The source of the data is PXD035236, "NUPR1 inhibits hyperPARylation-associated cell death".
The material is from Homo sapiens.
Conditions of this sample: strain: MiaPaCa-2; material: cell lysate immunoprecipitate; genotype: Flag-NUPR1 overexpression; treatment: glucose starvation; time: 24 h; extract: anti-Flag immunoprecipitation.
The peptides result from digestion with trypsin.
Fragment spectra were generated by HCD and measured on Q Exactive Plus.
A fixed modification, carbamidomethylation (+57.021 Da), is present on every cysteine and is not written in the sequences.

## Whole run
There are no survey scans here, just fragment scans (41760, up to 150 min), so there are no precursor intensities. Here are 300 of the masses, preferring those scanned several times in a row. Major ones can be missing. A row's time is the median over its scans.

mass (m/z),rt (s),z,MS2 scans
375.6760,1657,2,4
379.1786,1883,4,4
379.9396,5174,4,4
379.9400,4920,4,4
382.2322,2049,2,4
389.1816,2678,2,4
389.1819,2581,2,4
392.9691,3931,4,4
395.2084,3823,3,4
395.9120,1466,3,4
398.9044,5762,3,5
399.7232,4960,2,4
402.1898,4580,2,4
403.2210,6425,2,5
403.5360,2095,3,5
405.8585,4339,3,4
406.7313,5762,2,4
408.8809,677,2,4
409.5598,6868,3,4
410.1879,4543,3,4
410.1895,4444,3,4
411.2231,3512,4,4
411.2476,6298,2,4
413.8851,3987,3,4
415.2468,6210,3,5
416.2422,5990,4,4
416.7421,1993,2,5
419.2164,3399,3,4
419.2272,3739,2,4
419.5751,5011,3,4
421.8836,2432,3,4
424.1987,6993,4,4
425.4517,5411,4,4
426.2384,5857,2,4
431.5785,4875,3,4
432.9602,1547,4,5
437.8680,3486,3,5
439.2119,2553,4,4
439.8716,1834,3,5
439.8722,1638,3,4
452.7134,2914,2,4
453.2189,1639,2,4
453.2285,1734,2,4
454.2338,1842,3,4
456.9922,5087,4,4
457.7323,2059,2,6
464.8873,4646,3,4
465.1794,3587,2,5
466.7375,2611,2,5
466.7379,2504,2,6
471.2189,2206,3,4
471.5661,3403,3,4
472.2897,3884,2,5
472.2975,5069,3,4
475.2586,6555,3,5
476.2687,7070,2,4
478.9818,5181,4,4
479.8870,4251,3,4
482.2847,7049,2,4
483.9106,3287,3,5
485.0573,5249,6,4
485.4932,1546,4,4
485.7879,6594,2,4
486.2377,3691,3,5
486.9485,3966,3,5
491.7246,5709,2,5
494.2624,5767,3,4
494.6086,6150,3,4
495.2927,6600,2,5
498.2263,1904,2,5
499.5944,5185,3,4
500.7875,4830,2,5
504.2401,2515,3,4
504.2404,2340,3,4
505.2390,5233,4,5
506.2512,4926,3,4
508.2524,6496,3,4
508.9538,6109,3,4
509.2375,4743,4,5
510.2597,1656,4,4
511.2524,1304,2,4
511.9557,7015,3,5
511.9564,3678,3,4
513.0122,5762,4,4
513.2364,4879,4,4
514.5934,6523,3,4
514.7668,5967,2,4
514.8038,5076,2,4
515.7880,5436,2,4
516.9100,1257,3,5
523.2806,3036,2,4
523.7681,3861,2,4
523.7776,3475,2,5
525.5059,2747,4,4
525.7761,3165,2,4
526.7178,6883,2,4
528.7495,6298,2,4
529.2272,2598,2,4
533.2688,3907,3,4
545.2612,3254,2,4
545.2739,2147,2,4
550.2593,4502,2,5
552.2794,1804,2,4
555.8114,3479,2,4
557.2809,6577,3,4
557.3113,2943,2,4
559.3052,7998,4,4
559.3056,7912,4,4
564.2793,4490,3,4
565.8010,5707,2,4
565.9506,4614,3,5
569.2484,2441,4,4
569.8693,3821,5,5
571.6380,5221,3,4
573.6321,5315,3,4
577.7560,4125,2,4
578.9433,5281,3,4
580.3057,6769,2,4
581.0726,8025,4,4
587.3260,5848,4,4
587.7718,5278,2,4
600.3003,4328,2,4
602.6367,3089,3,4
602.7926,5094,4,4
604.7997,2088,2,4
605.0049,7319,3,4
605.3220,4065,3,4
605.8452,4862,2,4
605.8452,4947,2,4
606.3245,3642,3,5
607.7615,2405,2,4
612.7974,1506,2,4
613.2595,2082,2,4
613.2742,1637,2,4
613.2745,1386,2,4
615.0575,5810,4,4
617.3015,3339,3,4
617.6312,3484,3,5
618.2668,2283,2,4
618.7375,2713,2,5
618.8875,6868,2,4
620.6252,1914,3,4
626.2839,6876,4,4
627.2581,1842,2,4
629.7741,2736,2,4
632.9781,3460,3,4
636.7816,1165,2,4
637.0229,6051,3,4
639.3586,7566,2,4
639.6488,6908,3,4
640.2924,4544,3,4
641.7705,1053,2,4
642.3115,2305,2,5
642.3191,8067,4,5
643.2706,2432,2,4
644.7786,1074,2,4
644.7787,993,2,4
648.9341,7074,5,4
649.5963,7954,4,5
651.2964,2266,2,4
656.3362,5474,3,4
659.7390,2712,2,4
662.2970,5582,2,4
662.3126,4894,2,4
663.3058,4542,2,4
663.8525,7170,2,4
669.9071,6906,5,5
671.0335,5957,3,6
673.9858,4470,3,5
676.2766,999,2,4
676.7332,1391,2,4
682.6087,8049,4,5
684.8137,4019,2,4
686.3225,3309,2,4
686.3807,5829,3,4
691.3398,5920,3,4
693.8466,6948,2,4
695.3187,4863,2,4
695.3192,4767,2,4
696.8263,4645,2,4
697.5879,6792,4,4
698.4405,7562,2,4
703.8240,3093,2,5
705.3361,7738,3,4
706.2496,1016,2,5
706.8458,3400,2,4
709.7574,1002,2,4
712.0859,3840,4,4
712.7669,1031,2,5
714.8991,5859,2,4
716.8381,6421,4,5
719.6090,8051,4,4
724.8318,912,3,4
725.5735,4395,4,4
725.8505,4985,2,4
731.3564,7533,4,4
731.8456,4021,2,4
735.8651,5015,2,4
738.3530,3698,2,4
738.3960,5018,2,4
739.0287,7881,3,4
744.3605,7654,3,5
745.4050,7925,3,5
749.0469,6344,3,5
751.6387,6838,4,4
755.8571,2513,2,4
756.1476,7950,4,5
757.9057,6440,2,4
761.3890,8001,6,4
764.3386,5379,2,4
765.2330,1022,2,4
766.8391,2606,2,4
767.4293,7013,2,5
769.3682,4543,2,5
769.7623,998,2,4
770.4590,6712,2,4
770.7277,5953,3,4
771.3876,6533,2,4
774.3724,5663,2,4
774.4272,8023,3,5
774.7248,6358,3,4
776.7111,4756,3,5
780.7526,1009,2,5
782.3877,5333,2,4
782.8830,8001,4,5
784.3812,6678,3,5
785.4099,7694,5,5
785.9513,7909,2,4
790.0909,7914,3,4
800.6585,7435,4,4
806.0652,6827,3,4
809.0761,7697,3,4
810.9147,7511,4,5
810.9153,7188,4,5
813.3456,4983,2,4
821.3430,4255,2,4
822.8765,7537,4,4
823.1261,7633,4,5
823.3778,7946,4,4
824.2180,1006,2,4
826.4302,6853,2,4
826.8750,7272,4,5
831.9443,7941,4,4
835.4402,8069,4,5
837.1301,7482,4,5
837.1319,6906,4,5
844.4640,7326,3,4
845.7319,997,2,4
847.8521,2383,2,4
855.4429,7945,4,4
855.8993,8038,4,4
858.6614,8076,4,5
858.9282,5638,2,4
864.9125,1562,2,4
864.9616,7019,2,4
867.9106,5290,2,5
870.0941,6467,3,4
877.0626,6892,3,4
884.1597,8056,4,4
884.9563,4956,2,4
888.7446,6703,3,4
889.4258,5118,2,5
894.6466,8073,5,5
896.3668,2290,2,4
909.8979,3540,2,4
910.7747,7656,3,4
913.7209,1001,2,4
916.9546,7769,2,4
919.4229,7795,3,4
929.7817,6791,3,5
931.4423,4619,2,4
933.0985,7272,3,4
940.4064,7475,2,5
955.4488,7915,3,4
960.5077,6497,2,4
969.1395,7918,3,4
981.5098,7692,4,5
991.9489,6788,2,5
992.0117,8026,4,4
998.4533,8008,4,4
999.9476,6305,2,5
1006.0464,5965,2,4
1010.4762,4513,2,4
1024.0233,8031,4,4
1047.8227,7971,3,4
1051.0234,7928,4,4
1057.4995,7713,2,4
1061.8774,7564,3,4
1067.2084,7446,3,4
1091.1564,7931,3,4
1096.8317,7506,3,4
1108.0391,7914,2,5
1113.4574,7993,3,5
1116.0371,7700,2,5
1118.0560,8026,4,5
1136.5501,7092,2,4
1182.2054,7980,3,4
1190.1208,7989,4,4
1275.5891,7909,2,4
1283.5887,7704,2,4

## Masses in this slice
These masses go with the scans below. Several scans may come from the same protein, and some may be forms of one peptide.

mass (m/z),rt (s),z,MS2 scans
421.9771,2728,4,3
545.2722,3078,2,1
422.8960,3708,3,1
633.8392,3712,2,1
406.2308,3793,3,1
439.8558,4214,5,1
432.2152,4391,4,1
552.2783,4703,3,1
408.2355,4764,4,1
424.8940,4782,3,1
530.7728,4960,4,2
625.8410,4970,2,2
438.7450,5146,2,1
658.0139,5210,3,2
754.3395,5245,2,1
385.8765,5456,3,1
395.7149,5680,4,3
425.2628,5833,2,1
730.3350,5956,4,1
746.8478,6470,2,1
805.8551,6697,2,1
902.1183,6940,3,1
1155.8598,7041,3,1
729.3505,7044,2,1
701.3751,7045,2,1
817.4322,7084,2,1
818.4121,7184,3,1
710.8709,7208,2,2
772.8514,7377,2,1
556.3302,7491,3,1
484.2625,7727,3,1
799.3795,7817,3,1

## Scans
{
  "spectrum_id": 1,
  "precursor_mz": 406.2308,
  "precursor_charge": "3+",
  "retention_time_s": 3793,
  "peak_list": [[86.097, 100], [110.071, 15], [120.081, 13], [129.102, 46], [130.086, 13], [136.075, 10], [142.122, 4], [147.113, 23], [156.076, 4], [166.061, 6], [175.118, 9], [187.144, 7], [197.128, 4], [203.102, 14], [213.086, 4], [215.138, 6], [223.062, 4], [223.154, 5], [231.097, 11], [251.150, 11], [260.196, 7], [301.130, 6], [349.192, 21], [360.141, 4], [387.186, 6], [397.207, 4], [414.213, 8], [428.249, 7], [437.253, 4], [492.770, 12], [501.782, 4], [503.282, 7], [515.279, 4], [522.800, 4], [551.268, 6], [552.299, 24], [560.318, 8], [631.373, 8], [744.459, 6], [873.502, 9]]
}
Fragment assignments: 147.113 (y1+); 260.196 (y2+); 503.282 (y4+); 631.373 (y5+); 744.459 (y6+); 873.502 (y7+); 437.253 (y7++); 552.299 (y9++); 215.138 (b2+); 129.102 (y1-H2O+); 130.086 (y1-NH3+); 428.249 (y7-H2O++); 492.770 (y8-H2O++); 197.128 (b2-H2O+); 349.192 (b6-NH3++); 187.144 (a2+); 203.102 (internal TE-CO); 213.086 (internal TE-H2O); 231.097 (internal TE); 360.141 (internal TEE); 86.097 (L/I immonium)
Rank 1: LTEELKDQLK
Estimated confidence: very high
Source protein: Uveal autoantigen with coiled-coil domains and ankyrin repeats (UACA, Q9BZF9)

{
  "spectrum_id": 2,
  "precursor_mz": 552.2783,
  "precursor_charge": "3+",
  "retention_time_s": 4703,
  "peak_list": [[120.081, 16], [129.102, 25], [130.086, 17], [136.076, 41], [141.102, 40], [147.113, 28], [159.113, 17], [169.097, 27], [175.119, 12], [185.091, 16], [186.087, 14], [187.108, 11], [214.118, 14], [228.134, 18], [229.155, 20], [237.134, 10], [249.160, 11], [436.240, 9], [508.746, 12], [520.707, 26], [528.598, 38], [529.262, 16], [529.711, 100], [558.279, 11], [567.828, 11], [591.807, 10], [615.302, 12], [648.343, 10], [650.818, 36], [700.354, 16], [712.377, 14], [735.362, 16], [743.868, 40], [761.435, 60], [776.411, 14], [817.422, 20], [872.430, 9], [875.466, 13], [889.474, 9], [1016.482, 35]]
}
Fragment assignments: 147.113 (y1+); 872.430 (y7+); 1016.482 (y9+); 508.746 (y9++); 558.279 (y10++); 615.302 (y11++); 650.818 (y12++); 700.354 (y13++); 743.868 (y14++); 528.598 (y15+++); 169.097 (b2+); 129.102 (y1-H2O+); 130.086 (y1-NH3+); 141.102 (a2+); 228.134 (a3+)
Rank 1: APSVANVGSHCDLSLK
Estimated confidence: very high
Source protein: Filamin-A (FLNA, P21333)

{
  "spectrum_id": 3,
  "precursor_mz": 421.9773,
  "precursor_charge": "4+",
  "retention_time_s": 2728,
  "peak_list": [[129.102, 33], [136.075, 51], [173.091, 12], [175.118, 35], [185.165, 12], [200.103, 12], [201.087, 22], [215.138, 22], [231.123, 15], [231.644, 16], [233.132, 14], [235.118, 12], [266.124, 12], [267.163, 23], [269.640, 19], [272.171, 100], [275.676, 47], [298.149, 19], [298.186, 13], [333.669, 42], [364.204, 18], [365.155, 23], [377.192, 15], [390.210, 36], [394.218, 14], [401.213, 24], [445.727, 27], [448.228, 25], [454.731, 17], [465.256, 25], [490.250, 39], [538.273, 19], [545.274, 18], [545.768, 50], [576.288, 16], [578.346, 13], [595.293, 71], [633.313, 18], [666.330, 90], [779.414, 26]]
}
Fragment assignments: 175.118 (y1+); 272.171 (y2+); 401.213 (y3+); 538.273 (y4+); 269.640 (y4++); 595.293 (y5+); 298.149 (y5++); 666.330 (y6+); 333.669 (y6++); 779.414 (y7+); 390.210 (y7++); 454.731 (y8++); 490.250 (y9++); 394.218 (b3+); 465.256 (b4+); 233.132 (b4++); 364.204 (b10+++); 445.727 (y8-H2O++); 545.274 (y10-H2O++); 545.768 (y10-NH3++); 377.192 (b3-NH3+); 448.228 (b4-NH3+); 173.091 (internal AE-CO); 200.103 (internal QA); 201.087 (internal AE); 266.124 (internal HQ)
Rank 1: KHQALQAEIAGHEPR
Estimated confidence: very high
Source protein: Spectrin alpha chain, non-erythrocytic 1 (SPTAN1, Q13813)

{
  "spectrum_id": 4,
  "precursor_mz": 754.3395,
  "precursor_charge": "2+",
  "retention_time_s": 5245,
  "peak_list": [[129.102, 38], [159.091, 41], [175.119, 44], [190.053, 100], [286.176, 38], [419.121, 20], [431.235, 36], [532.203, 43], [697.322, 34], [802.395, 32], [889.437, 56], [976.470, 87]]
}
Fragment assignments: 175.119 (y1+); 431.235 (y3+); 802.395 (y6+); 889.437 (y7+); 976.470 (y8+); 190.053 (b1+); 419.121 (b3+); 532.203 (b4+)
Rank 1: (+42.01)-M(+15.99)DNLSSEEIQQR
Estimated confidence: very high
Source protein: Synaptosomal-associated protein 23 (SNAP23, O00161)

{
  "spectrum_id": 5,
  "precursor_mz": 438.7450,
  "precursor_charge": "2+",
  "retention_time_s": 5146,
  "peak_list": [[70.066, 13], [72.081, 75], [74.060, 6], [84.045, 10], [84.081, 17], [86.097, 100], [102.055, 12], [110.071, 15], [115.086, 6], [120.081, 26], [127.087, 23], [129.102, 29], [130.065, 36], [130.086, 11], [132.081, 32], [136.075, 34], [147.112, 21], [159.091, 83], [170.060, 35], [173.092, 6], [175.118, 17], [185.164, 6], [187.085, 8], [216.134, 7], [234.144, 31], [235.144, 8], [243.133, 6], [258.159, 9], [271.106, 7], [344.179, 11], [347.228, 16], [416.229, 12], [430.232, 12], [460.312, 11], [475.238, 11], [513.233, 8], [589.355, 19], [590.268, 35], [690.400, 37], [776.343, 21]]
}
Fragment assignments: 147.112 (y1+); 234.144 (y2+); 347.228 (y3+); 460.312 (y4+); 589.355 (y5+); 690.400 (y6+); 129.102 (y1-H2O+); 130.086 (y1-NH3+); 216.134 (y2-H2O+); 430.232 (precursor-NH3++); 344.179 (internal TEL); 74.060 (T immonium); 84.045 (E-H2O immonium); 84.081 (K-NH3 immonium); 86.097 (L/I immonium); 102.055 (E immonium); 159.091 (W immonium)
Rank 1: WTELLSK
Estimated confidence: very high
Source protein: Microtubule-actin cross-linking factor 1, isoforms 1/2/3/4/5 (MACF1, Q9UPN3)

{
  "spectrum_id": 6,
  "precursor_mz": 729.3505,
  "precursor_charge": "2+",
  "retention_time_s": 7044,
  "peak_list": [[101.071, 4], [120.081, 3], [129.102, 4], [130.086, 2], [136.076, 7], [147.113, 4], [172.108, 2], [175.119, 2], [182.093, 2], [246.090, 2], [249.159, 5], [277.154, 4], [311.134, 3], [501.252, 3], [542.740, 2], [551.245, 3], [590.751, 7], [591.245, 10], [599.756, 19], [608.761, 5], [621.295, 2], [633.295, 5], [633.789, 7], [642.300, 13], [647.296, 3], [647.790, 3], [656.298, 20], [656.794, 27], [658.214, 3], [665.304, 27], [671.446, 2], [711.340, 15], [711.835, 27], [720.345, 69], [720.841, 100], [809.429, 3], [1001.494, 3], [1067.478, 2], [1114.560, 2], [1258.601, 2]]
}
Fragment assignments: 147.113 (y1+); 671.446 (y6+); 1001.494 (y8+); 501.252 (y8++); 1258.601 (y10+); 129.102 (y1-H2O+); 130.086 (y1-NH3+); 621.295 (y10-NH3++); 182.093 (b2-H2O+); 311.134 (b3-NH3+); 101.071 (a1+); 172.108 (a2+); 720.345 (precursor-H2O++); 720.841 (precursor-NH3++); 136.076 (Y immonium)
Rank 1: QAQEYEALLNIK + a calcium ion in place of two protons (+37.947 Da) (site open)
Estimated confidence: low
Source protein: Keratin, type I cytoskeletal 18 (KRT18, P05783) (or a close relative), if the peptide is right

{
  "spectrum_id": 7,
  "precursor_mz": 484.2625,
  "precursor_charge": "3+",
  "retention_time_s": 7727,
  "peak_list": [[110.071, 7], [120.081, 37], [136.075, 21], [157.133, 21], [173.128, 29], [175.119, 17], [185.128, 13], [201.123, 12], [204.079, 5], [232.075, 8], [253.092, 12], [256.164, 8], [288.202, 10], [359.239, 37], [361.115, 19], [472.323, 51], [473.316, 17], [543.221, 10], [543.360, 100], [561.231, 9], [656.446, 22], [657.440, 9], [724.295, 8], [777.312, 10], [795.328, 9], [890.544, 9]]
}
Fragment assignments: 175.119 (y1+); 288.202 (y2+); 359.239 (y3+); 472.323 (y4+); 543.360 (y5+); 656.446 (y6+); 890.544 (y8+); 201.123 (b2+); 561.231 (b5+); 724.295 (b6+); 795.328 (b7+); 543.221 (b5-H2O+); 173.128 (a2+); 157.133 (internal AI-CO); 185.128 (internal AI); 204.079 (internal CA-CO); 232.075 (internal CA); 256.164 (internal AIA); 361.115 (internal CAE); 136.075 (Y immonium)
Rank 1: TVCAEYAIALALR
Estimated confidence: very high
Source protein: Exosome RNA helicase MTR4 (MTREX, P42285)

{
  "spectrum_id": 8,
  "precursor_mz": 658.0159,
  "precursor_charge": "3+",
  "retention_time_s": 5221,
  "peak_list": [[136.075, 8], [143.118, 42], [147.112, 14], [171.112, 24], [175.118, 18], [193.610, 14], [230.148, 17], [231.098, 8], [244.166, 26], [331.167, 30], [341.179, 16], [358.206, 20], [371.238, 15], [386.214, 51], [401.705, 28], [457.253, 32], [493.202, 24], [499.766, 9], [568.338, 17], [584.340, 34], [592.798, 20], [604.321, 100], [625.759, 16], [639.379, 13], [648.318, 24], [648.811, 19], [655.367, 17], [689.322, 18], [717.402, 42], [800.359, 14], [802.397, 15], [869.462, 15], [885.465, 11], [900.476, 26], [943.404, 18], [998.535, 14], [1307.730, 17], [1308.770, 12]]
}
Fragment assignments: 147.112 (y1+); 244.166 (y2+); 358.206 (y3+); 584.340 (y5+); 655.367 (y6+); 885.465 (y8+); 998.535 (y9+); 171.112 (b2+); 341.179 (y3-NH3+); 143.118 (a2+); 493.202 (internal PEEH)
Rank 1: VAPEEHPTLLTEAP(+15.99)LNPK
Estimated confidence: very low
Also possible: VAPEEHP(+15.99)TLLTEAPLNPK [very low]
Source protein: Actin, alpha cardiac muscle 1 (ACTC1, P68032) (or a close relative), if the peptide is right

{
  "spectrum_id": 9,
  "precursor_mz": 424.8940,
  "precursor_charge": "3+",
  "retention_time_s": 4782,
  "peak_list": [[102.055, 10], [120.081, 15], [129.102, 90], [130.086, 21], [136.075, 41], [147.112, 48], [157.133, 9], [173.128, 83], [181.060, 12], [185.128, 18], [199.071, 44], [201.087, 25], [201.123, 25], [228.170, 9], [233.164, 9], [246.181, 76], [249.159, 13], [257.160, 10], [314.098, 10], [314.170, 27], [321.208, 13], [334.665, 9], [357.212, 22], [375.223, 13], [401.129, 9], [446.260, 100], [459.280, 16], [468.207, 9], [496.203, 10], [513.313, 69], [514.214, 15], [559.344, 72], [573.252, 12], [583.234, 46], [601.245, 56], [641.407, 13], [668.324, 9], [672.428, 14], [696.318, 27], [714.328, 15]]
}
Fragment assignments: 147.112 (y1+); 672.428 (y6+); 199.071 (b2+); 514.214 (b5+); 601.245 (b6+); 129.102 (y1-H2O+); 130.086 (y1-NH3+); 181.060 (b2-H2O+); 496.203 (b5-H2O+); 583.234 (b6-H2O+); 573.252 (a6+); 314.170 (internal EAL); 102.055 (E immonium)
Rank 1: (+26.02)-GDSLDSVEALIK
Estimated confidence: very low
Also possible: (+26.02)-GDSLDSVEALLK [very low]
Source protein: Spectrin alpha chain, non-erythrocytic 1 (SPTAN1, Q13813), if the peptide is right

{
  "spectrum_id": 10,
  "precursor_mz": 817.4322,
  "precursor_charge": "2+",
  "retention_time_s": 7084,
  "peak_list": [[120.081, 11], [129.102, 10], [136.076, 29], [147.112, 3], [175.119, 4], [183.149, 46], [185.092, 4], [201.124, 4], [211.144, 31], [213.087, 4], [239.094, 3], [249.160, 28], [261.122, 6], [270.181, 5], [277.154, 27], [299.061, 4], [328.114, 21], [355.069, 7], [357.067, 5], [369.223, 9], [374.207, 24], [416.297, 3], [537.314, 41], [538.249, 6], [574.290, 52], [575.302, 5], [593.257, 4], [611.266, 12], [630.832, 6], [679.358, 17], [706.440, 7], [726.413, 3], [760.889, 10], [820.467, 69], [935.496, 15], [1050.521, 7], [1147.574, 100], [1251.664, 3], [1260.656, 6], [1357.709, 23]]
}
Fragment assignments: 175.119 (y1+); 369.223 (y3+); 537.314 (y5+); 820.467 (y8+); 935.496 (y9+); 1050.521 (y10+); 1147.574 (y11+); 574.290 (y11++); 1260.656 (y12+); 630.832 (y12++); 1357.709 (y13+); 679.358 (y13++); 760.889 (y14++); 277.154 (b2+); 374.207 (b3+); 249.160 (a2+); 183.149 (internal PL-CO); 185.092 (internal PS); 211.144 (internal PL); 213.087 (internal PD); 261.122 (internal YP); 328.114 (internal PDD); 538.249 (internal PLPDD); 611.266 (internal PDDPSV); 136.076 (Y immonium)
Rank 1: IYPLPDDPSVPAPPR
Estimated confidence: very high
Source protein: Myoferlin (MYOF, Q9NZM1)

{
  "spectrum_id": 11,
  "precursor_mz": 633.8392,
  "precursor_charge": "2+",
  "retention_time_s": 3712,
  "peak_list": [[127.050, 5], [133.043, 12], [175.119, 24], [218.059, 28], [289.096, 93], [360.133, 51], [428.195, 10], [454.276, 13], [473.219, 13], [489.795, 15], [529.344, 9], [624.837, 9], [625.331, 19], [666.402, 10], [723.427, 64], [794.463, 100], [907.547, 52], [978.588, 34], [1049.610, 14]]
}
Fragment assignments: 175.119 (y1+); 529.344 (y4+); 666.402 (y5+); 723.427 (y6+); 794.463 (y7+); 907.547 (y8+); 454.276 (y8++); 978.588 (y9+); 489.795 (y9++); 1049.610 (y10+); 218.059 (b2+); 289.096 (b3+); 360.133 (b4+); 473.219 (b5+); 133.043 (a1+); 624.837 (precursor-H2O++); 625.331 (precursor-NH3++)
Rank 1: CGAALAGHQLIR
Estimated confidence: very high
Source protein: DNA-dependent protein kinase catalytic subunit (PRKDC, P78527)

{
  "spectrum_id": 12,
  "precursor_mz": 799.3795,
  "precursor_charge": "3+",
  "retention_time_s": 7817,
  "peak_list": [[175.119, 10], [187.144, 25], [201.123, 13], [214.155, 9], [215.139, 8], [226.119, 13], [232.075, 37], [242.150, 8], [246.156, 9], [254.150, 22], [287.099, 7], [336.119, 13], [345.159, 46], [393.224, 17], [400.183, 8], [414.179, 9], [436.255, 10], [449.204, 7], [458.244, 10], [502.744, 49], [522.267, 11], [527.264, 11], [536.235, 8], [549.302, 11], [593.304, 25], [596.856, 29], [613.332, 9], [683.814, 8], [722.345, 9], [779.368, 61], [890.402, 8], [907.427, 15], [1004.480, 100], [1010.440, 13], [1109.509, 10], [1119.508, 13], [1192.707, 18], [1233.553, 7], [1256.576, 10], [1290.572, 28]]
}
Fragment assignments: 175.119 (y1+); 246.156 (y2+); 393.224 (y3+); 522.267 (y4+); 593.304 (y5+); 722.345 (y6+); 779.368 (y7+); 907.427 (y8+); 1004.480 (y9+); 502.744 (y9++); 1119.508 (y10+); 1233.553 (y11+); 1290.572 (y12+); 232.075 (b2+); 345.159 (b3+); 458.244 (b4+); 890.402 (y8-NH3+); 527.264 (b5-H2O+); 201.123 (internal IS); 226.119 (internal PQ); 287.099 (internal GND); 336.119 (internal GYD); 400.183 (internal DIGN); 449.204 (internal LGYD)
Rank 1: ACLISLGYDIGNDPQGEAEFAR
Estimated confidence: very high
Source protein: Alpha-actinin-1 (ACTN1, P12814)
Likely co-fragmented peptide: TIQFVDWCPTGFK/2 at m/z 799.89, with 215.139 (b2+); 549.302 (y5+); 1010.440 (y8+); 1109.509 (y9+); 1256.576 (y10+)

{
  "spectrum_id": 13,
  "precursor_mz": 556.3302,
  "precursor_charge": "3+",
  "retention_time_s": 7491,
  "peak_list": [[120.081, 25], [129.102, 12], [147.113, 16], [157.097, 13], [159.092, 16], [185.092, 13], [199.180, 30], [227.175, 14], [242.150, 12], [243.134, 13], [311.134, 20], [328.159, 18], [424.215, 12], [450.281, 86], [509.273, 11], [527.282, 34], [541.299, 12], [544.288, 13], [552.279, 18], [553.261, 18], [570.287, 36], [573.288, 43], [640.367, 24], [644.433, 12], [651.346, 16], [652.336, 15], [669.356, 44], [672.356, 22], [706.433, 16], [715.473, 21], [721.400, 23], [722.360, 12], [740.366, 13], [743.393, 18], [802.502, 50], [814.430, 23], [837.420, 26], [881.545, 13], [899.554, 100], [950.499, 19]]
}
Fragment assignments: 147.113 (y1+); 644.433 (y6+); 715.473 (y7+); 802.502 (y8+); 899.554 (y9+); 450.281 (y9++); 328.159 (b3+); 570.287 (b5+); 669.356 (b6+); 129.102 (y1-H2O+); 881.545 (y9-H2O+); 311.134 (b3-NH3+); 424.215 (b4-NH3+); 552.279 (b5-H2O+); 553.261 (b5-NH3+); 651.346 (b6-H2O+); 157.097 (internal PS-CO); 185.092 (internal PS); 199.180 (internal LI-CO); 227.175 (internal LI); 242.150 (internal QI); 243.134 (internal IE); 527.282 (internal PSASAL)
Rank 1: QAQIEVVPSASALIIK
Estimated confidence: very high
Source protein: Large ribosomal subunit protein uL11 (RPL12, P30050)

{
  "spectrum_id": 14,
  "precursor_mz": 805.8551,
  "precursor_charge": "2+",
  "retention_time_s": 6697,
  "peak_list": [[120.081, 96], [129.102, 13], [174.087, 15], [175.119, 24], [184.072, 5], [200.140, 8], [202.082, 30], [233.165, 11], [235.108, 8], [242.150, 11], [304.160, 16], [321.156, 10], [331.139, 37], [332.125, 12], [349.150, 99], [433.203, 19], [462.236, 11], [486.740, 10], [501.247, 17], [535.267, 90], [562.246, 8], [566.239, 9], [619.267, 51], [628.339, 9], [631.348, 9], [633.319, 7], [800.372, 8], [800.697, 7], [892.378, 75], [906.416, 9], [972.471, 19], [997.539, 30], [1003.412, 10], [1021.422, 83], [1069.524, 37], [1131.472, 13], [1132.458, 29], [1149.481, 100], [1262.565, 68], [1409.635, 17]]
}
Fragment assignments: 175.119 (y1+); 304.160 (y2+); 433.203 (y3+); 562.246 (y4+); 619.267 (y5+); 892.378 (y7+); 1021.422 (y8+); 1149.481 (y9+); 1262.565 (y10+); 1409.635 (y11+); 202.082 (b2+); 349.150 (b3+); 462.236 (b4+); 1003.412 (y8-H2O+); 1131.472 (y9-H2O+); 1132.458 (y9-NH3+); 566.239 (y9-H2O++); 184.072 (b2-H2O+); 331.139 (b3-H2O+); 332.125 (b3-NH3+); 174.087 (a2+); 321.156 (a3+); 235.108 (internal SF); 242.150 (internal LQ); 120.081 (F immonium)
Rank 1: NSFLQESWGEEER
Estimated confidence: very high
Source protein: Galectin-8 (LGALS8, O00214)

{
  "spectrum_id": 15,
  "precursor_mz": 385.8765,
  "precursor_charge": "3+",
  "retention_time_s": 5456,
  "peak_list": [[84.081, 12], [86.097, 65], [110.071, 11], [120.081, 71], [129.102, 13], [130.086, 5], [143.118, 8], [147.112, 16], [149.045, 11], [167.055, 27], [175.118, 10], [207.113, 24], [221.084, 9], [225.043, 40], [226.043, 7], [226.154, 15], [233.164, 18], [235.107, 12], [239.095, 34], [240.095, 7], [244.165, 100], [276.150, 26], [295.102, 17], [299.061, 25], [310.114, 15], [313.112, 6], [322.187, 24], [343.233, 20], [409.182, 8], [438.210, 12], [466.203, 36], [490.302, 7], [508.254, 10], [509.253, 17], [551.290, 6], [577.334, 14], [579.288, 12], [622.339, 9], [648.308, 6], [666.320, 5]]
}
Fragment assignments: 147.112 (y1+); 244.165 (y2+); 343.233 (y3+); 490.302 (y4+); 577.334 (y5+); 310.114 (b3+); 409.182 (b4+); 466.203 (b5+); 579.288 (b6+); 666.320 (b7+); 129.102 (y1-H2O+); 130.086 (y1-NH3+); 226.154 (y2-H2O+); 648.308 (b7-H2O+); 438.210 (a5+); 551.290 (a6+); 207.113 (internal SF-CO); 235.107 (internal SF); 84.081 (K-NH3 immonium); 86.097 (L/I immonium); 110.071 (H immonium); 120.081 (F immonium)
Rank 1: N(+0.98)GHVGISFVPK
Estimated confidence: very high
Source protein: Filamin-A (FLNA, P21333)

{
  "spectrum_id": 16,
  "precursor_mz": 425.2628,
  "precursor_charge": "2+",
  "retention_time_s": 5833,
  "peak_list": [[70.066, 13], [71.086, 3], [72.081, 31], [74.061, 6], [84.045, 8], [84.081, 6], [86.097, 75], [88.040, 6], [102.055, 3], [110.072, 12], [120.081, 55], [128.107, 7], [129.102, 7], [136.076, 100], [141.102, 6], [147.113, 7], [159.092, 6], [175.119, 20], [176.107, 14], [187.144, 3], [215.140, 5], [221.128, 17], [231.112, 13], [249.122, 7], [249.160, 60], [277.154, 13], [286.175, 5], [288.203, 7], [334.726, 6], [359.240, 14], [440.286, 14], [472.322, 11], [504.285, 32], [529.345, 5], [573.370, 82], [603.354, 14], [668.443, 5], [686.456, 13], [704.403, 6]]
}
Fragment assignments: 175.119 (y1+); 288.203 (y2+); 359.240 (y3+); 472.322 (y4+); 573.370 (y5+); 686.456 (y6+); 277.154 (b2+); 668.443 (y6-H2O+); 334.726 (y6-H2O++); 249.160 (a2+); 187.144 (internal LT-CO); 215.140 (internal LT); 286.175 (internal TLA); 74.061 (T immonium); 86.097 (L/I immonium); 136.076 (Y immonium)
Rank 1: YLTLAIR
Estimated confidence: very high
Source protein: Repulsive guidance molecule B (RGMB, Q6NW40)

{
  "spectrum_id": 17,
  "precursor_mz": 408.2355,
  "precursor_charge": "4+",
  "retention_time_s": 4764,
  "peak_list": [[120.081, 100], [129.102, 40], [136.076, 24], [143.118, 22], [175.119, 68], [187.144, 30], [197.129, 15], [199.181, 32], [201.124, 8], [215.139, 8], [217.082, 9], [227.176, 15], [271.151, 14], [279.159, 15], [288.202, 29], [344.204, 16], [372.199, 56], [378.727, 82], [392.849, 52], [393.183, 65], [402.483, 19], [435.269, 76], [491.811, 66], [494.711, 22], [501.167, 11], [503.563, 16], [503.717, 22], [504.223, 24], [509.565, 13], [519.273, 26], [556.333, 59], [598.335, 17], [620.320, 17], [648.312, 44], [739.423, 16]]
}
Fragment assignments: 175.119 (y1+); 556.333 (y4+); 378.727 (y6++); 435.269 (y7++); 491.811 (y8++); 271.151 (b2+); 372.199 (b3+); 519.273 (b4+); 648.312 (b5+); 739.423 (y6-NH3+); 344.204 (a3+); 187.144 (internal IT-CO); 197.129 (internal IT-H2O); 199.181 (internal LI-CO); 201.124 (internal TV); 215.139 (internal IT); 227.176 (internal LI); 120.081 (F immonium)
Rank 1: RNTFELITVRPQR
Estimated confidence: very high
Source protein: Anillin (ANLN, Q9NQW6)

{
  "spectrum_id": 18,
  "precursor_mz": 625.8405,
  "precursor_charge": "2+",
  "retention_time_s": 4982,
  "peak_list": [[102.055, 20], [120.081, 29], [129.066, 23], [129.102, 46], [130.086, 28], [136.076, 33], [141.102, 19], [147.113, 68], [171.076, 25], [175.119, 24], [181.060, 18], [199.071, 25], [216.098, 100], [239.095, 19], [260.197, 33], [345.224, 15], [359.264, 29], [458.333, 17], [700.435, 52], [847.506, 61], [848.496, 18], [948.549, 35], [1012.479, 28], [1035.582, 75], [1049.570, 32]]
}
Fragment assignments: 147.113 (y1+); 260.197 (y2+); 359.264 (y3+); 458.333 (y4+); 700.435 (y6+); 847.506 (y7+); 948.549 (y8+); 1035.582 (y9+); 216.098 (b2+); 129.102 (y1-H2O+); 130.086 (y1-NH3+); 199.071 (b2-NH3+); 120.081 (F immonium)
Rank 1: TNSTFNQVVLK
Estimated confidence: very high
Source protein: Large ribosomal subunit protein eL18 (RPL18, Q07020)

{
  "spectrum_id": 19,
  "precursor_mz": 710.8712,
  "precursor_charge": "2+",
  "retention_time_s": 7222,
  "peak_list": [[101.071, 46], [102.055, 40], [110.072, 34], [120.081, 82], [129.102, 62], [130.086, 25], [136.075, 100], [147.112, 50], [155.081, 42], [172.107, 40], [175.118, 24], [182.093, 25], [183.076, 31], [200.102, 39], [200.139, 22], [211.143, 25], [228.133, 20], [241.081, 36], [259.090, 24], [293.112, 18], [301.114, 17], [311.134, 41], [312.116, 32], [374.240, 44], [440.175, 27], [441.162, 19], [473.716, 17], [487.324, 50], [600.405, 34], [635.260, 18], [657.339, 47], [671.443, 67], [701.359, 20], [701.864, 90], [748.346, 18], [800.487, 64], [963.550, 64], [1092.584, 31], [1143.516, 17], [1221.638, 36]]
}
Fragment assignments: 147.112 (y1+); 374.240 (y3+); 487.324 (y4+); 600.405 (y5+); 671.443 (y6+); 800.487 (y7+); 963.550 (y8+); 1092.584 (y9+); 1221.638 (y10+); 200.102 (b2+); 129.102 (y1-H2O+); 130.086 (y1-NH3+); 182.093 (b2-H2O+); 183.076 (b2-NH3+); 311.134 (b3-H2O+); 312.116 (b3-NH3+); 440.175 (b4-H2O+); 441.162 (b4-NH3+); 101.071 (a1+); 172.107 (a2+); 701.864 (precursor-H2O++); 200.139 (internal LN-CO); 228.133 (internal LN); 241.081 (internal Q(+0.98)E-H2O); 259.090 (internal Q(+0.98)E); 293.112 (internal EY); 102.055 (E immonium); 136.075 (Y immonium)
Rank 1: QAQ(+0.98)EYEALLNIK
Estimated confidence: very high
Source protein: Keratin, type I cytoskeletal 18 (KRT18, P05783) (or a close relative)

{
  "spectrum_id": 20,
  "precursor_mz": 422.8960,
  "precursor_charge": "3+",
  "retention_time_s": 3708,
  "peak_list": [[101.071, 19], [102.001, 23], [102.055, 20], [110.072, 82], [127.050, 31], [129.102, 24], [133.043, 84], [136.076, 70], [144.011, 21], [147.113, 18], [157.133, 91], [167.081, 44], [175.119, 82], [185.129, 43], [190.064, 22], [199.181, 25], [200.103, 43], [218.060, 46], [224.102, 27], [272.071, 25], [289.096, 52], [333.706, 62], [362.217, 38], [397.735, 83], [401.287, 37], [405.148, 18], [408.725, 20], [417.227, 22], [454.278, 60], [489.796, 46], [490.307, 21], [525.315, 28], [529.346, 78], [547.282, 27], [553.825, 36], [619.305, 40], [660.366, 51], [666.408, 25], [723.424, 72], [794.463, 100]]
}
Same neutral mass as scan 11, in a different charge state and at about the same time. The peaks in common include scan 11's b3+, y1+, y4+, y5+, y6+, y7+, y8++ and y9++.
Fragment assignments: 175.119 (y1+); 401.287 (y3+); 529.346 (y4+); 666.408 (y5+); 333.706 (y5++); 723.424 (y6+); 362.217 (y6++); 794.463 (y7+); 397.735 (y7++); 454.278 (y8++); 489.796 (y9++); 525.315 (y10++); 553.825 (y11++); 218.060 (b2+); 289.096 (b3+); 133.043 (a1+); 190.064 (a2+); 157.133 (internal AL-CO); 185.129 (internal AL); 200.103 (internal GAA); 101.071 (Q immonium); 110.072 (H immonium)
Rank 1: CGAALAGHQLIR
Estimated confidence: very high
Source protein: DNA-dependent protein kinase catalytic subunit (PRKDC, P78527)

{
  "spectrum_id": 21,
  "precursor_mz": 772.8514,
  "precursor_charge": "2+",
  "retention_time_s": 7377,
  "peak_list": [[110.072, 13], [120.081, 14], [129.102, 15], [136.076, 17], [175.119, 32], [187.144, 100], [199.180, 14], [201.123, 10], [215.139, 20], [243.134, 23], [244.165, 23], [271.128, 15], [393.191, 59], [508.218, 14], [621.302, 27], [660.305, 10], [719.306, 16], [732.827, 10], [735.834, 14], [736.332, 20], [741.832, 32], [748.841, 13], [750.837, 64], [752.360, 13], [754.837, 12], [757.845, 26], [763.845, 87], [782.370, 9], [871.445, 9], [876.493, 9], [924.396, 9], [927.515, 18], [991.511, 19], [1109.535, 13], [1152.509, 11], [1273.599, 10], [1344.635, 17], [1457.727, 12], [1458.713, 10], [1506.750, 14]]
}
Fragment assignments: 175.119 (y1+); 393.191 (y3+); 508.218 (y4+); 621.302 (y5+); 736.332 (y6+); 201.123 (b2+); 924.396 (b8+); 1152.509 (b10+); 719.306 (y6-NH3+); 763.845 (precursor-H2O++)
Rank 1: TVQSLEIDLDSMR, carrying a calcium ion in place of two protons (+37.947 Da) at an undetermined site
Estimated confidence: high
Source protein: Keratin, type I cytoskeletal 18 (KRT18, P05783) (or a close relative)

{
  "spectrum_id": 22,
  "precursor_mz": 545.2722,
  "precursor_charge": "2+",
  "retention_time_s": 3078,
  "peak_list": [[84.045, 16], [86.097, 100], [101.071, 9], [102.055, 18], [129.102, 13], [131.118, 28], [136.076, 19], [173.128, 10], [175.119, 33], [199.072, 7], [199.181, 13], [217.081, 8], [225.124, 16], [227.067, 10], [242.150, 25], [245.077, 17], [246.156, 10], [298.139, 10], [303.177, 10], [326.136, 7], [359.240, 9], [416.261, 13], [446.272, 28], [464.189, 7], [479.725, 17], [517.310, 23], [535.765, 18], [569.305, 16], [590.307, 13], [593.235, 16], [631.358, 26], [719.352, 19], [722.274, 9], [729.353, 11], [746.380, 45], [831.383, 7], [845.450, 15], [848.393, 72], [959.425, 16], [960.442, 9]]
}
Fragment assignments: no ion series assigned
Rank 1: none found
A peptide near this m/z would explain some peaks: QDVDNASLAR/2 at m/z 544.77, with 175.119 (y1+); 246.156 (y2+); 359.240 (y3+); 446.272 (y4+); 517.310 (y5+); 746.380 (y7+); 845.450 (y8+)

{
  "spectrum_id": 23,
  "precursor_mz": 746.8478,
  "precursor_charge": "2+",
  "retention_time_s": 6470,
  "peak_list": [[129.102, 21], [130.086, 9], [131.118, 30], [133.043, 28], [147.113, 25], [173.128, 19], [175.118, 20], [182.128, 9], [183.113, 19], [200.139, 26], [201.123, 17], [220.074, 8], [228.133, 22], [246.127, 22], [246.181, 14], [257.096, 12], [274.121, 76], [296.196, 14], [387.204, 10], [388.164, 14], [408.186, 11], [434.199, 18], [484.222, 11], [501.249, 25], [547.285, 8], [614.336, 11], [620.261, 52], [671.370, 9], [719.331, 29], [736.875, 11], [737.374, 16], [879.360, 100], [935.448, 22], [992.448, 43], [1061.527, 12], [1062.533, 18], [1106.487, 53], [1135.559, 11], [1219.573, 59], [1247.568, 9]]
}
Fragment assignments: 175.118 (y1+); 434.199 (y4+); 620.261 (y6+); 719.331 (y7+); 879.360 (y8+); 992.448 (y9+); 1106.487 (y10+); 1219.573 (y11+); 274.121 (b2+); 387.204 (b3+); 501.249 (b4+); 614.336 (b5+); 484.222 (b4-NH3+); 246.127 (a2+); 200.139 (internal LN-CO); 228.133 (internal LN); 388.164 (internal CLN); 133.043 (C(cam) immonium)
Rank 1: LCLNICVGESGDR
Estimated confidence: very high
Source protein: Large ribosomal subunit protein uL5 (RPL11, P62913)

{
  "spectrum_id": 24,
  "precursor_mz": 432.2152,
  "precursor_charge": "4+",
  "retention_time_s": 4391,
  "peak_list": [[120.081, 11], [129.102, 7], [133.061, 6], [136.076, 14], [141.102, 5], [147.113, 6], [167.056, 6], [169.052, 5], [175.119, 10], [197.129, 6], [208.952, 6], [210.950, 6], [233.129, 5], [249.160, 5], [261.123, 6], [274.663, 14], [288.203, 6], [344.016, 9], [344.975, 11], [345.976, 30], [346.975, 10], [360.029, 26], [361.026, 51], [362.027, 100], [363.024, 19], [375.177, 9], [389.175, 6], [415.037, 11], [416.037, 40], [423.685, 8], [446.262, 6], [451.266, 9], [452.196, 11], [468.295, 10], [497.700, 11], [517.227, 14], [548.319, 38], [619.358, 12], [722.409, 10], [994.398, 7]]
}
Fragment assignments: 175.119 (y1+); 288.203 (y2+); 451.266 (y3+); 548.319 (y4+); 274.663 (y4++); 619.358 (y5+); 517.227 (b4+); 994.398 (b8+); 497.700 (b8++); 136.076 (Y immonium)
Rank 1: HHNQPYCGIAPYIR
Estimated confidence: high
Source protein: U1 small nuclear ribonucleoprotein 70 kDa (SNRNP70, P08621)

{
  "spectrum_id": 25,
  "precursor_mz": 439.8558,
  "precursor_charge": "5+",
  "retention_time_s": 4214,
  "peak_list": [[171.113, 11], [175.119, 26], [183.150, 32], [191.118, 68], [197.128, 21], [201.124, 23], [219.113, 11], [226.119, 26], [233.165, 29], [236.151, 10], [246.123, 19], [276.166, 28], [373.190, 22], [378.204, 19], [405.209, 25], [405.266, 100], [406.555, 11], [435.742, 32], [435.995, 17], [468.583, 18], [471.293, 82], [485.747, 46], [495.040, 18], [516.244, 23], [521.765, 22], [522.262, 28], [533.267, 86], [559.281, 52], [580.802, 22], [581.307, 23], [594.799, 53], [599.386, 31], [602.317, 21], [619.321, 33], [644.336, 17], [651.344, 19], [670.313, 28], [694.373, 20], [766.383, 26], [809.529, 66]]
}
Fragment assignments: 471.293 (y4+); 236.151 (y4++); 599.386 (y5+); 809.529 (y7+); 405.266 (y7++); 219.113 (b2+); 594.799 (b11++); 644.336 (b12++); 191.118 (a2+)
Rank 1: AFNKPHLAN(+0.98)GHVVPIKPQVK
Estimated confidence: moderate
Also possible: AFN(+0.98)KPHLANGHVVPIKPQVK [very low]
Source protein: Mitotic interactor and substrate of PLK1 (MISP, Q8IVT2)

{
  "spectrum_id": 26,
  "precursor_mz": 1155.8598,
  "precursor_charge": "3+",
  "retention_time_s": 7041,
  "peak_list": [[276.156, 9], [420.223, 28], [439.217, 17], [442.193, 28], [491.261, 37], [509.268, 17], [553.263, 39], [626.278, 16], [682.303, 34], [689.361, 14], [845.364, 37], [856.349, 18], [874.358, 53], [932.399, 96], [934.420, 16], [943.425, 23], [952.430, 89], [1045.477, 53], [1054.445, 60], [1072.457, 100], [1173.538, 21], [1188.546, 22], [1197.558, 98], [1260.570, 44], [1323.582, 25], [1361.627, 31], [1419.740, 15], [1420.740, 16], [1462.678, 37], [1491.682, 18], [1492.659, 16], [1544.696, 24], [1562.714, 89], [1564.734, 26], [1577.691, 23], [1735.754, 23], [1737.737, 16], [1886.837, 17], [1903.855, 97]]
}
Fragment assignments: 276.156 (y2+); 439.217 (y3+); 553.263 (y4+); 682.303 (y5+); 845.364 (y6+); 932.399 (y7+); 1045.477 (y8+); 1173.538 (y9+); 1260.570 (y10+); 1361.627 (y11+); 1462.678 (y12+); 1577.691 (y13+); 1735.754 (y15+); 1903.855 (y17+); 952.430 (y17++); 1197.558 (y23++); 874.358 (b9+); 1072.457 (b11+); 1323.582 (b14+); 1491.682 (b16+); 1562.714 (b17+); 1886.837 (y17-NH3+); 943.425 (y17-H2O++); 1188.546 (y23-H2O++); 856.349 (b9-H2O+); 1054.445 (b11-H2O+); 1544.696 (b17-H2O+); 420.223 (internal PPGPA); 442.193 (internal PAGTD); 491.261 (internal PPGPAA)
Rank 1: GPASDYGPEPTPPGPAAPAGTDTTSQLSYENYEK
Estimated confidence: very high
Source protein: Kin of IRRE-like protein 1 (KIRREL1, Q96J84)

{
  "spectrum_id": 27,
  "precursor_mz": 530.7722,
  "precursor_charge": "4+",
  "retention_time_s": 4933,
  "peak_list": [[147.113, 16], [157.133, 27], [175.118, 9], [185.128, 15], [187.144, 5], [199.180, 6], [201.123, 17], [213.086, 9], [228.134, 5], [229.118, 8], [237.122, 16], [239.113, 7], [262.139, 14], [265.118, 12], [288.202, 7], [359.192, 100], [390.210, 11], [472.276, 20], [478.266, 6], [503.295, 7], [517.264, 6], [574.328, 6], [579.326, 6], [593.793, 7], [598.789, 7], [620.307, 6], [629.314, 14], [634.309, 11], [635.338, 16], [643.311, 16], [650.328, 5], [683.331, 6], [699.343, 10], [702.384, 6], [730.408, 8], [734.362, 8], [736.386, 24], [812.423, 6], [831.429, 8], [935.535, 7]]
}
Fragment assignments: 147.113 (y1+); 262.139 (y2+); 359.192 (y3+); 472.276 (y4+); 635.338 (y5+); 736.386 (y6+); 185.128 (b2+); 650.328 (b6+); 643.311 (b12++); 598.789 (b11-H2O++); 634.309 (b12-H2O++); 734.362 (b14-H2O++); 157.133 (a2+); 201.123 (internal VT); 213.086 (internal PD); 237.122 (internal TY-CO); 265.118 (internal TY)
Rank 1: AIVHDNKDGTYAVTYIPDK
Estimated confidence: very high
Source protein: Filamin-B (FLNB, O75369)

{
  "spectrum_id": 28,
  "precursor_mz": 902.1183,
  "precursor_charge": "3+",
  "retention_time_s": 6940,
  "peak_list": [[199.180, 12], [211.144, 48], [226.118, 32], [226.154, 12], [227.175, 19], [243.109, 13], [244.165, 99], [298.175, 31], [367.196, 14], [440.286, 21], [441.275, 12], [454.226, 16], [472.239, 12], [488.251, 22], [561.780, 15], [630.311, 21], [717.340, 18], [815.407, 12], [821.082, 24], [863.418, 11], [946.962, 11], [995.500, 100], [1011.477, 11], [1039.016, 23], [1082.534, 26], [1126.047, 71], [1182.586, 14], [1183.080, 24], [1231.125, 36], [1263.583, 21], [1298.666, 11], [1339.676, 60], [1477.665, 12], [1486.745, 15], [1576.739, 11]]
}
Fragment assignments: 244.165 (y2+); 440.286 (y4+); 1339.676 (y12+); 1486.745 (y13+); 946.962 (y17++); 995.500 (y18++); 1039.016 (y19++); 1082.534 (y20++); 1126.047 (y21++); 1182.586 (y22++); 1231.125 (y23++); 821.082 (y23+++); 226.154 (y2-H2O+); 226.118 (b3-H2O+); 211.144 (internal PL); 298.175 (internal PLS); 367.196 (internal PPAT); 472.239 (internal PLSSS); 1183.080 (y22++ M+1)
Rank 1: GSVPLSSSPPATHFPDETEITNPVPK
Estimated confidence: high
Source protein: DNA topoisomerase 2-alpha (TOP2A, P11388)

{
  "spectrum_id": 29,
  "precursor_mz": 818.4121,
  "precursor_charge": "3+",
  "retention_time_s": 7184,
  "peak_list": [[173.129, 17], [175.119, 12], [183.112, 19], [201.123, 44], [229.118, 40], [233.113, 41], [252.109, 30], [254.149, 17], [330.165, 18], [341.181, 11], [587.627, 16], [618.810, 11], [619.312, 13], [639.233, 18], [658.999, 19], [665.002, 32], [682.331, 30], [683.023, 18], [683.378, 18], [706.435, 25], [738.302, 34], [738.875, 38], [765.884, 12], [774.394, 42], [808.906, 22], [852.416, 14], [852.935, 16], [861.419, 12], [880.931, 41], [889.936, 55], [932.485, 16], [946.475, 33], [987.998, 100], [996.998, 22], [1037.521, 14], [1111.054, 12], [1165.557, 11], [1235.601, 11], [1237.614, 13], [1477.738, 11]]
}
Fragment assignments: 233.113 (y2+); 252.109 (b2+); 639.233 (b5+); 738.302 (b6+); 1235.601 (b11+); 682.331 (b12++); 738.875 (b13++); 774.394 (b14++); 861.419 (b16++); 889.936 (b17++); 946.475 (b18++); 996.998 (b19++); 1111.054 (b21++); 765.884 (b14-NH3++); 808.906 (b15-H2O++); 852.416 (b16-H2O++); 880.931 (b17-H2O++); 987.998 (b19-H2O++); 1037.521 (b20-H2O++); 173.129 (internal TV-CO); 183.112 (internal TV-H2O); 201.123 (internal TV); 229.118 (internal EV); 330.165 (internal TVE)
Rank 1: NHEEEVKGLQAQIASSGLTVEVD
Estimated confidence: very high
Source protein: Keratin, type I cytoskeletal 18 (KRT18, P05783) (or a close relative)

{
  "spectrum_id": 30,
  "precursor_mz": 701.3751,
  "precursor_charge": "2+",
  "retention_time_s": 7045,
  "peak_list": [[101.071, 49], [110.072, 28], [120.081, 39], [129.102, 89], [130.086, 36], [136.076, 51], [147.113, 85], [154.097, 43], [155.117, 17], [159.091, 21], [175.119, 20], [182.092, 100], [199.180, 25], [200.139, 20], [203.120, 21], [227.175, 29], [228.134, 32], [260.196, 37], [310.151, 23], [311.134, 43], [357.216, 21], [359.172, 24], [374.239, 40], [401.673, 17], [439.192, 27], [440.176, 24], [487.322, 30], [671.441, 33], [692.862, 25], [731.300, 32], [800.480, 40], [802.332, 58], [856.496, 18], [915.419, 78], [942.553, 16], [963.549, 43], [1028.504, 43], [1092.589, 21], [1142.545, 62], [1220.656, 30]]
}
Fragment assignments: no ion series assigned
Rank 1: no peptide assigned

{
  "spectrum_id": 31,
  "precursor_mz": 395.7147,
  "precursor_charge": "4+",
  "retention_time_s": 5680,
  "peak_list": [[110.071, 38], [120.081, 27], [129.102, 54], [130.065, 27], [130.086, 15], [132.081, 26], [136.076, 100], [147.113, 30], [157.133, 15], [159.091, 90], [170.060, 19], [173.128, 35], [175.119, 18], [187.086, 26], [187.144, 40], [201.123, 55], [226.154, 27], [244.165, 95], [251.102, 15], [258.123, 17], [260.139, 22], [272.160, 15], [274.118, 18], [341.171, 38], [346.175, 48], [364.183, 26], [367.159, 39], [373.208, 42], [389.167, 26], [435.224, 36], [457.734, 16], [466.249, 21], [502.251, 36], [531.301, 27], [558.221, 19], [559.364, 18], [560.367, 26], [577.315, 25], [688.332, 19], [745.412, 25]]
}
Fragment assignments: 147.113 (y1+); 244.165 (y2+); 745.412 (y7+); 373.208 (y7++); 466.249 (y8++); 251.102 (b2+); 364.183 (b3+); 435.224 (b4+); 129.102 (y1-H2O+); 130.086 (y1-NH3+); 226.154 (y2-H2O+); 457.734 (y8-NH3++); 346.175 (b3-H2O+); 173.128 (internal SI-CO); 201.123 (internal SI); 272.160 (internal SIA); 389.167 (internal GGHH); 110.071 (H immonium); 136.076 (Y immonium); 159.091 (W immonium)
Rank 1: YSIAITWGGHHIPK
Estimated confidence: very high
Source protein: Filamin-B (FLNB, O75369)

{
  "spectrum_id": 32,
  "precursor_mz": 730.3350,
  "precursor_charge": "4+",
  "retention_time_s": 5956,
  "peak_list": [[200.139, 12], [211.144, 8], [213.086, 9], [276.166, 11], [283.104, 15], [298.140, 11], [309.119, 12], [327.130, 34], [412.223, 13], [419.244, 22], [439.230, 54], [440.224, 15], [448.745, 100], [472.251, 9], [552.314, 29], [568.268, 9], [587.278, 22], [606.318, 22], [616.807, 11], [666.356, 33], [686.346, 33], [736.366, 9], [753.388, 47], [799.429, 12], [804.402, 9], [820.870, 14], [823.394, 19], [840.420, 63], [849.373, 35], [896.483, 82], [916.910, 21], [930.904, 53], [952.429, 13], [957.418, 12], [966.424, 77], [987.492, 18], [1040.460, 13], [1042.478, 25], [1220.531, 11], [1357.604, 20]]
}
Fragment assignments: 276.166 (y2+); 439.230 (y3+); 552.314 (y4+); 666.356 (y5+); 753.388 (y6+); 840.420 (y7+); 987.492 (y8+); 568.268 (b5+); 1220.531 (b11+); 1357.604 (b12+); 820.870 (b15++); 849.373 (b16++); 930.904 (b17++); 966.424 (b18++); 736.366 (y6-NH3+); 823.394 (b8-H2O+); 957.418 (b18-H2O++)
Rank 1: LSTEHSSVSEYHPADGYAFSSNIYTR
Estimated confidence: very high
Source protein: Epidermal growth factor receptor kinase substrate 8 (EPS8, Q12929)

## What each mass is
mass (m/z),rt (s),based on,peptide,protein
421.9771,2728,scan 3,KHQALQAEIAGHEPR,SPTAN1
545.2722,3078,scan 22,unknown,-
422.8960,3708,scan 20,CGAALAGHQLIR,PRKDC
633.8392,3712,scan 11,CGAALAGHQLIR,PRKDC
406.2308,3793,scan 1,LTEELKDQLK,UACA
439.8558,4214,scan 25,AFNKPHLAN(+0.98)GHVVPIKPQVK (site uncertain),MISP
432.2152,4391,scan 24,HHNQPYCGIAPYIR,SNRNP70
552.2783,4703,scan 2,APSVANVGSHCDLSLK,FLNA
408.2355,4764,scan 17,RNTFELITVRPQR,ANLN
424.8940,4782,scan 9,(+26.02)-GDSLDSVEALIK (only a guess),"SPTAN1, if the peptide is right"
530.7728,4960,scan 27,AIVHDNKDGTYAVTYIPDK,FLNB
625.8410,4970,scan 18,TNSTFNQVVLK,RPL18
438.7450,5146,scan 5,WTELLSK,MACF1
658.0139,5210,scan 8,VAPEEHPTLLTEAP(+15.99)LNPK (only a guess),"ACTC1 (or a close relative), if the peptide is right"
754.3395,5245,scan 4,(+42.01)-M(+15.99)DNLSSEEIQQR,SNAP23
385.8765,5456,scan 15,N(+0.98)GHVGISFVPK,FLNA
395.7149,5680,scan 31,YSIAITWGGHHIPK,FLNB
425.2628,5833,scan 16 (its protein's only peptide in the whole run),YLTLAIR,RGMB (rests on one peptide)
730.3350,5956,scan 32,LSTEHSSVSEYHPADGYAFSSNIYTR,EPS8
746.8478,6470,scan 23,LCLNICVGESGDR,RPL11
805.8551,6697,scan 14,NSFLQESWGEEER,LGALS8
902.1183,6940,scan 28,GSVPLSSSPPATHFPDETEITNPVPK,TOP2A
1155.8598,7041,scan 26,GPASDYGPEPTPPGPAAPAGTDTTSQLSYENYEK,KIRREL1
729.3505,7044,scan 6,"QAQEYEALLNIK plus a calcium ion in place of two protons (+37.947 Da), site not determined (only a guess)","KRT18 (or a close relative), if the peptide is right"
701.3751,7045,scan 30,unknown,-
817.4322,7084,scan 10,IYPLPDDPSVPAPPR,MYOF
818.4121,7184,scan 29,NHEEEVKGLQAQIASSGLTVEVD,KRT18 (or a close relative)
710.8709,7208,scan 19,QAQ(+0.98)EYEALLNIK,KRT18 (or a close relative)
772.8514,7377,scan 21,TVQSLEIDLDSMR + a calcium ion in place of two protons (+37.947 Da) (site open),KRT18 (or a close relative)
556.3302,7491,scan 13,QAQIEVVPSASALIIK,RPL12
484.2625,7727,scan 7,TVCAEYAIALALR,MTREX
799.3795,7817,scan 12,ACLISLGYDIGNDPQGEAEFAR,ACTN1

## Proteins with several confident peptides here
- Scans 2 and 15: 2 peptides of Filamin-A (FLNA, P21333). These scans cover residues 2004-2014 and 2150-2165 of its 2647 residues.
- Scans 19, 21 and 29: 3 peptides of Keratin, type I cytoskeletal 18 (KRT18, P05783). These scans cover residues 216-238, 302-314 and 359-370 of its 430 residues. Scan 6 may belong here too.
- Scans 27 and 31: 2 peptides of Filamin-B (FLNB, O75369). These scans cover residues 523-536 and 1566-1584 of its 2602 residues.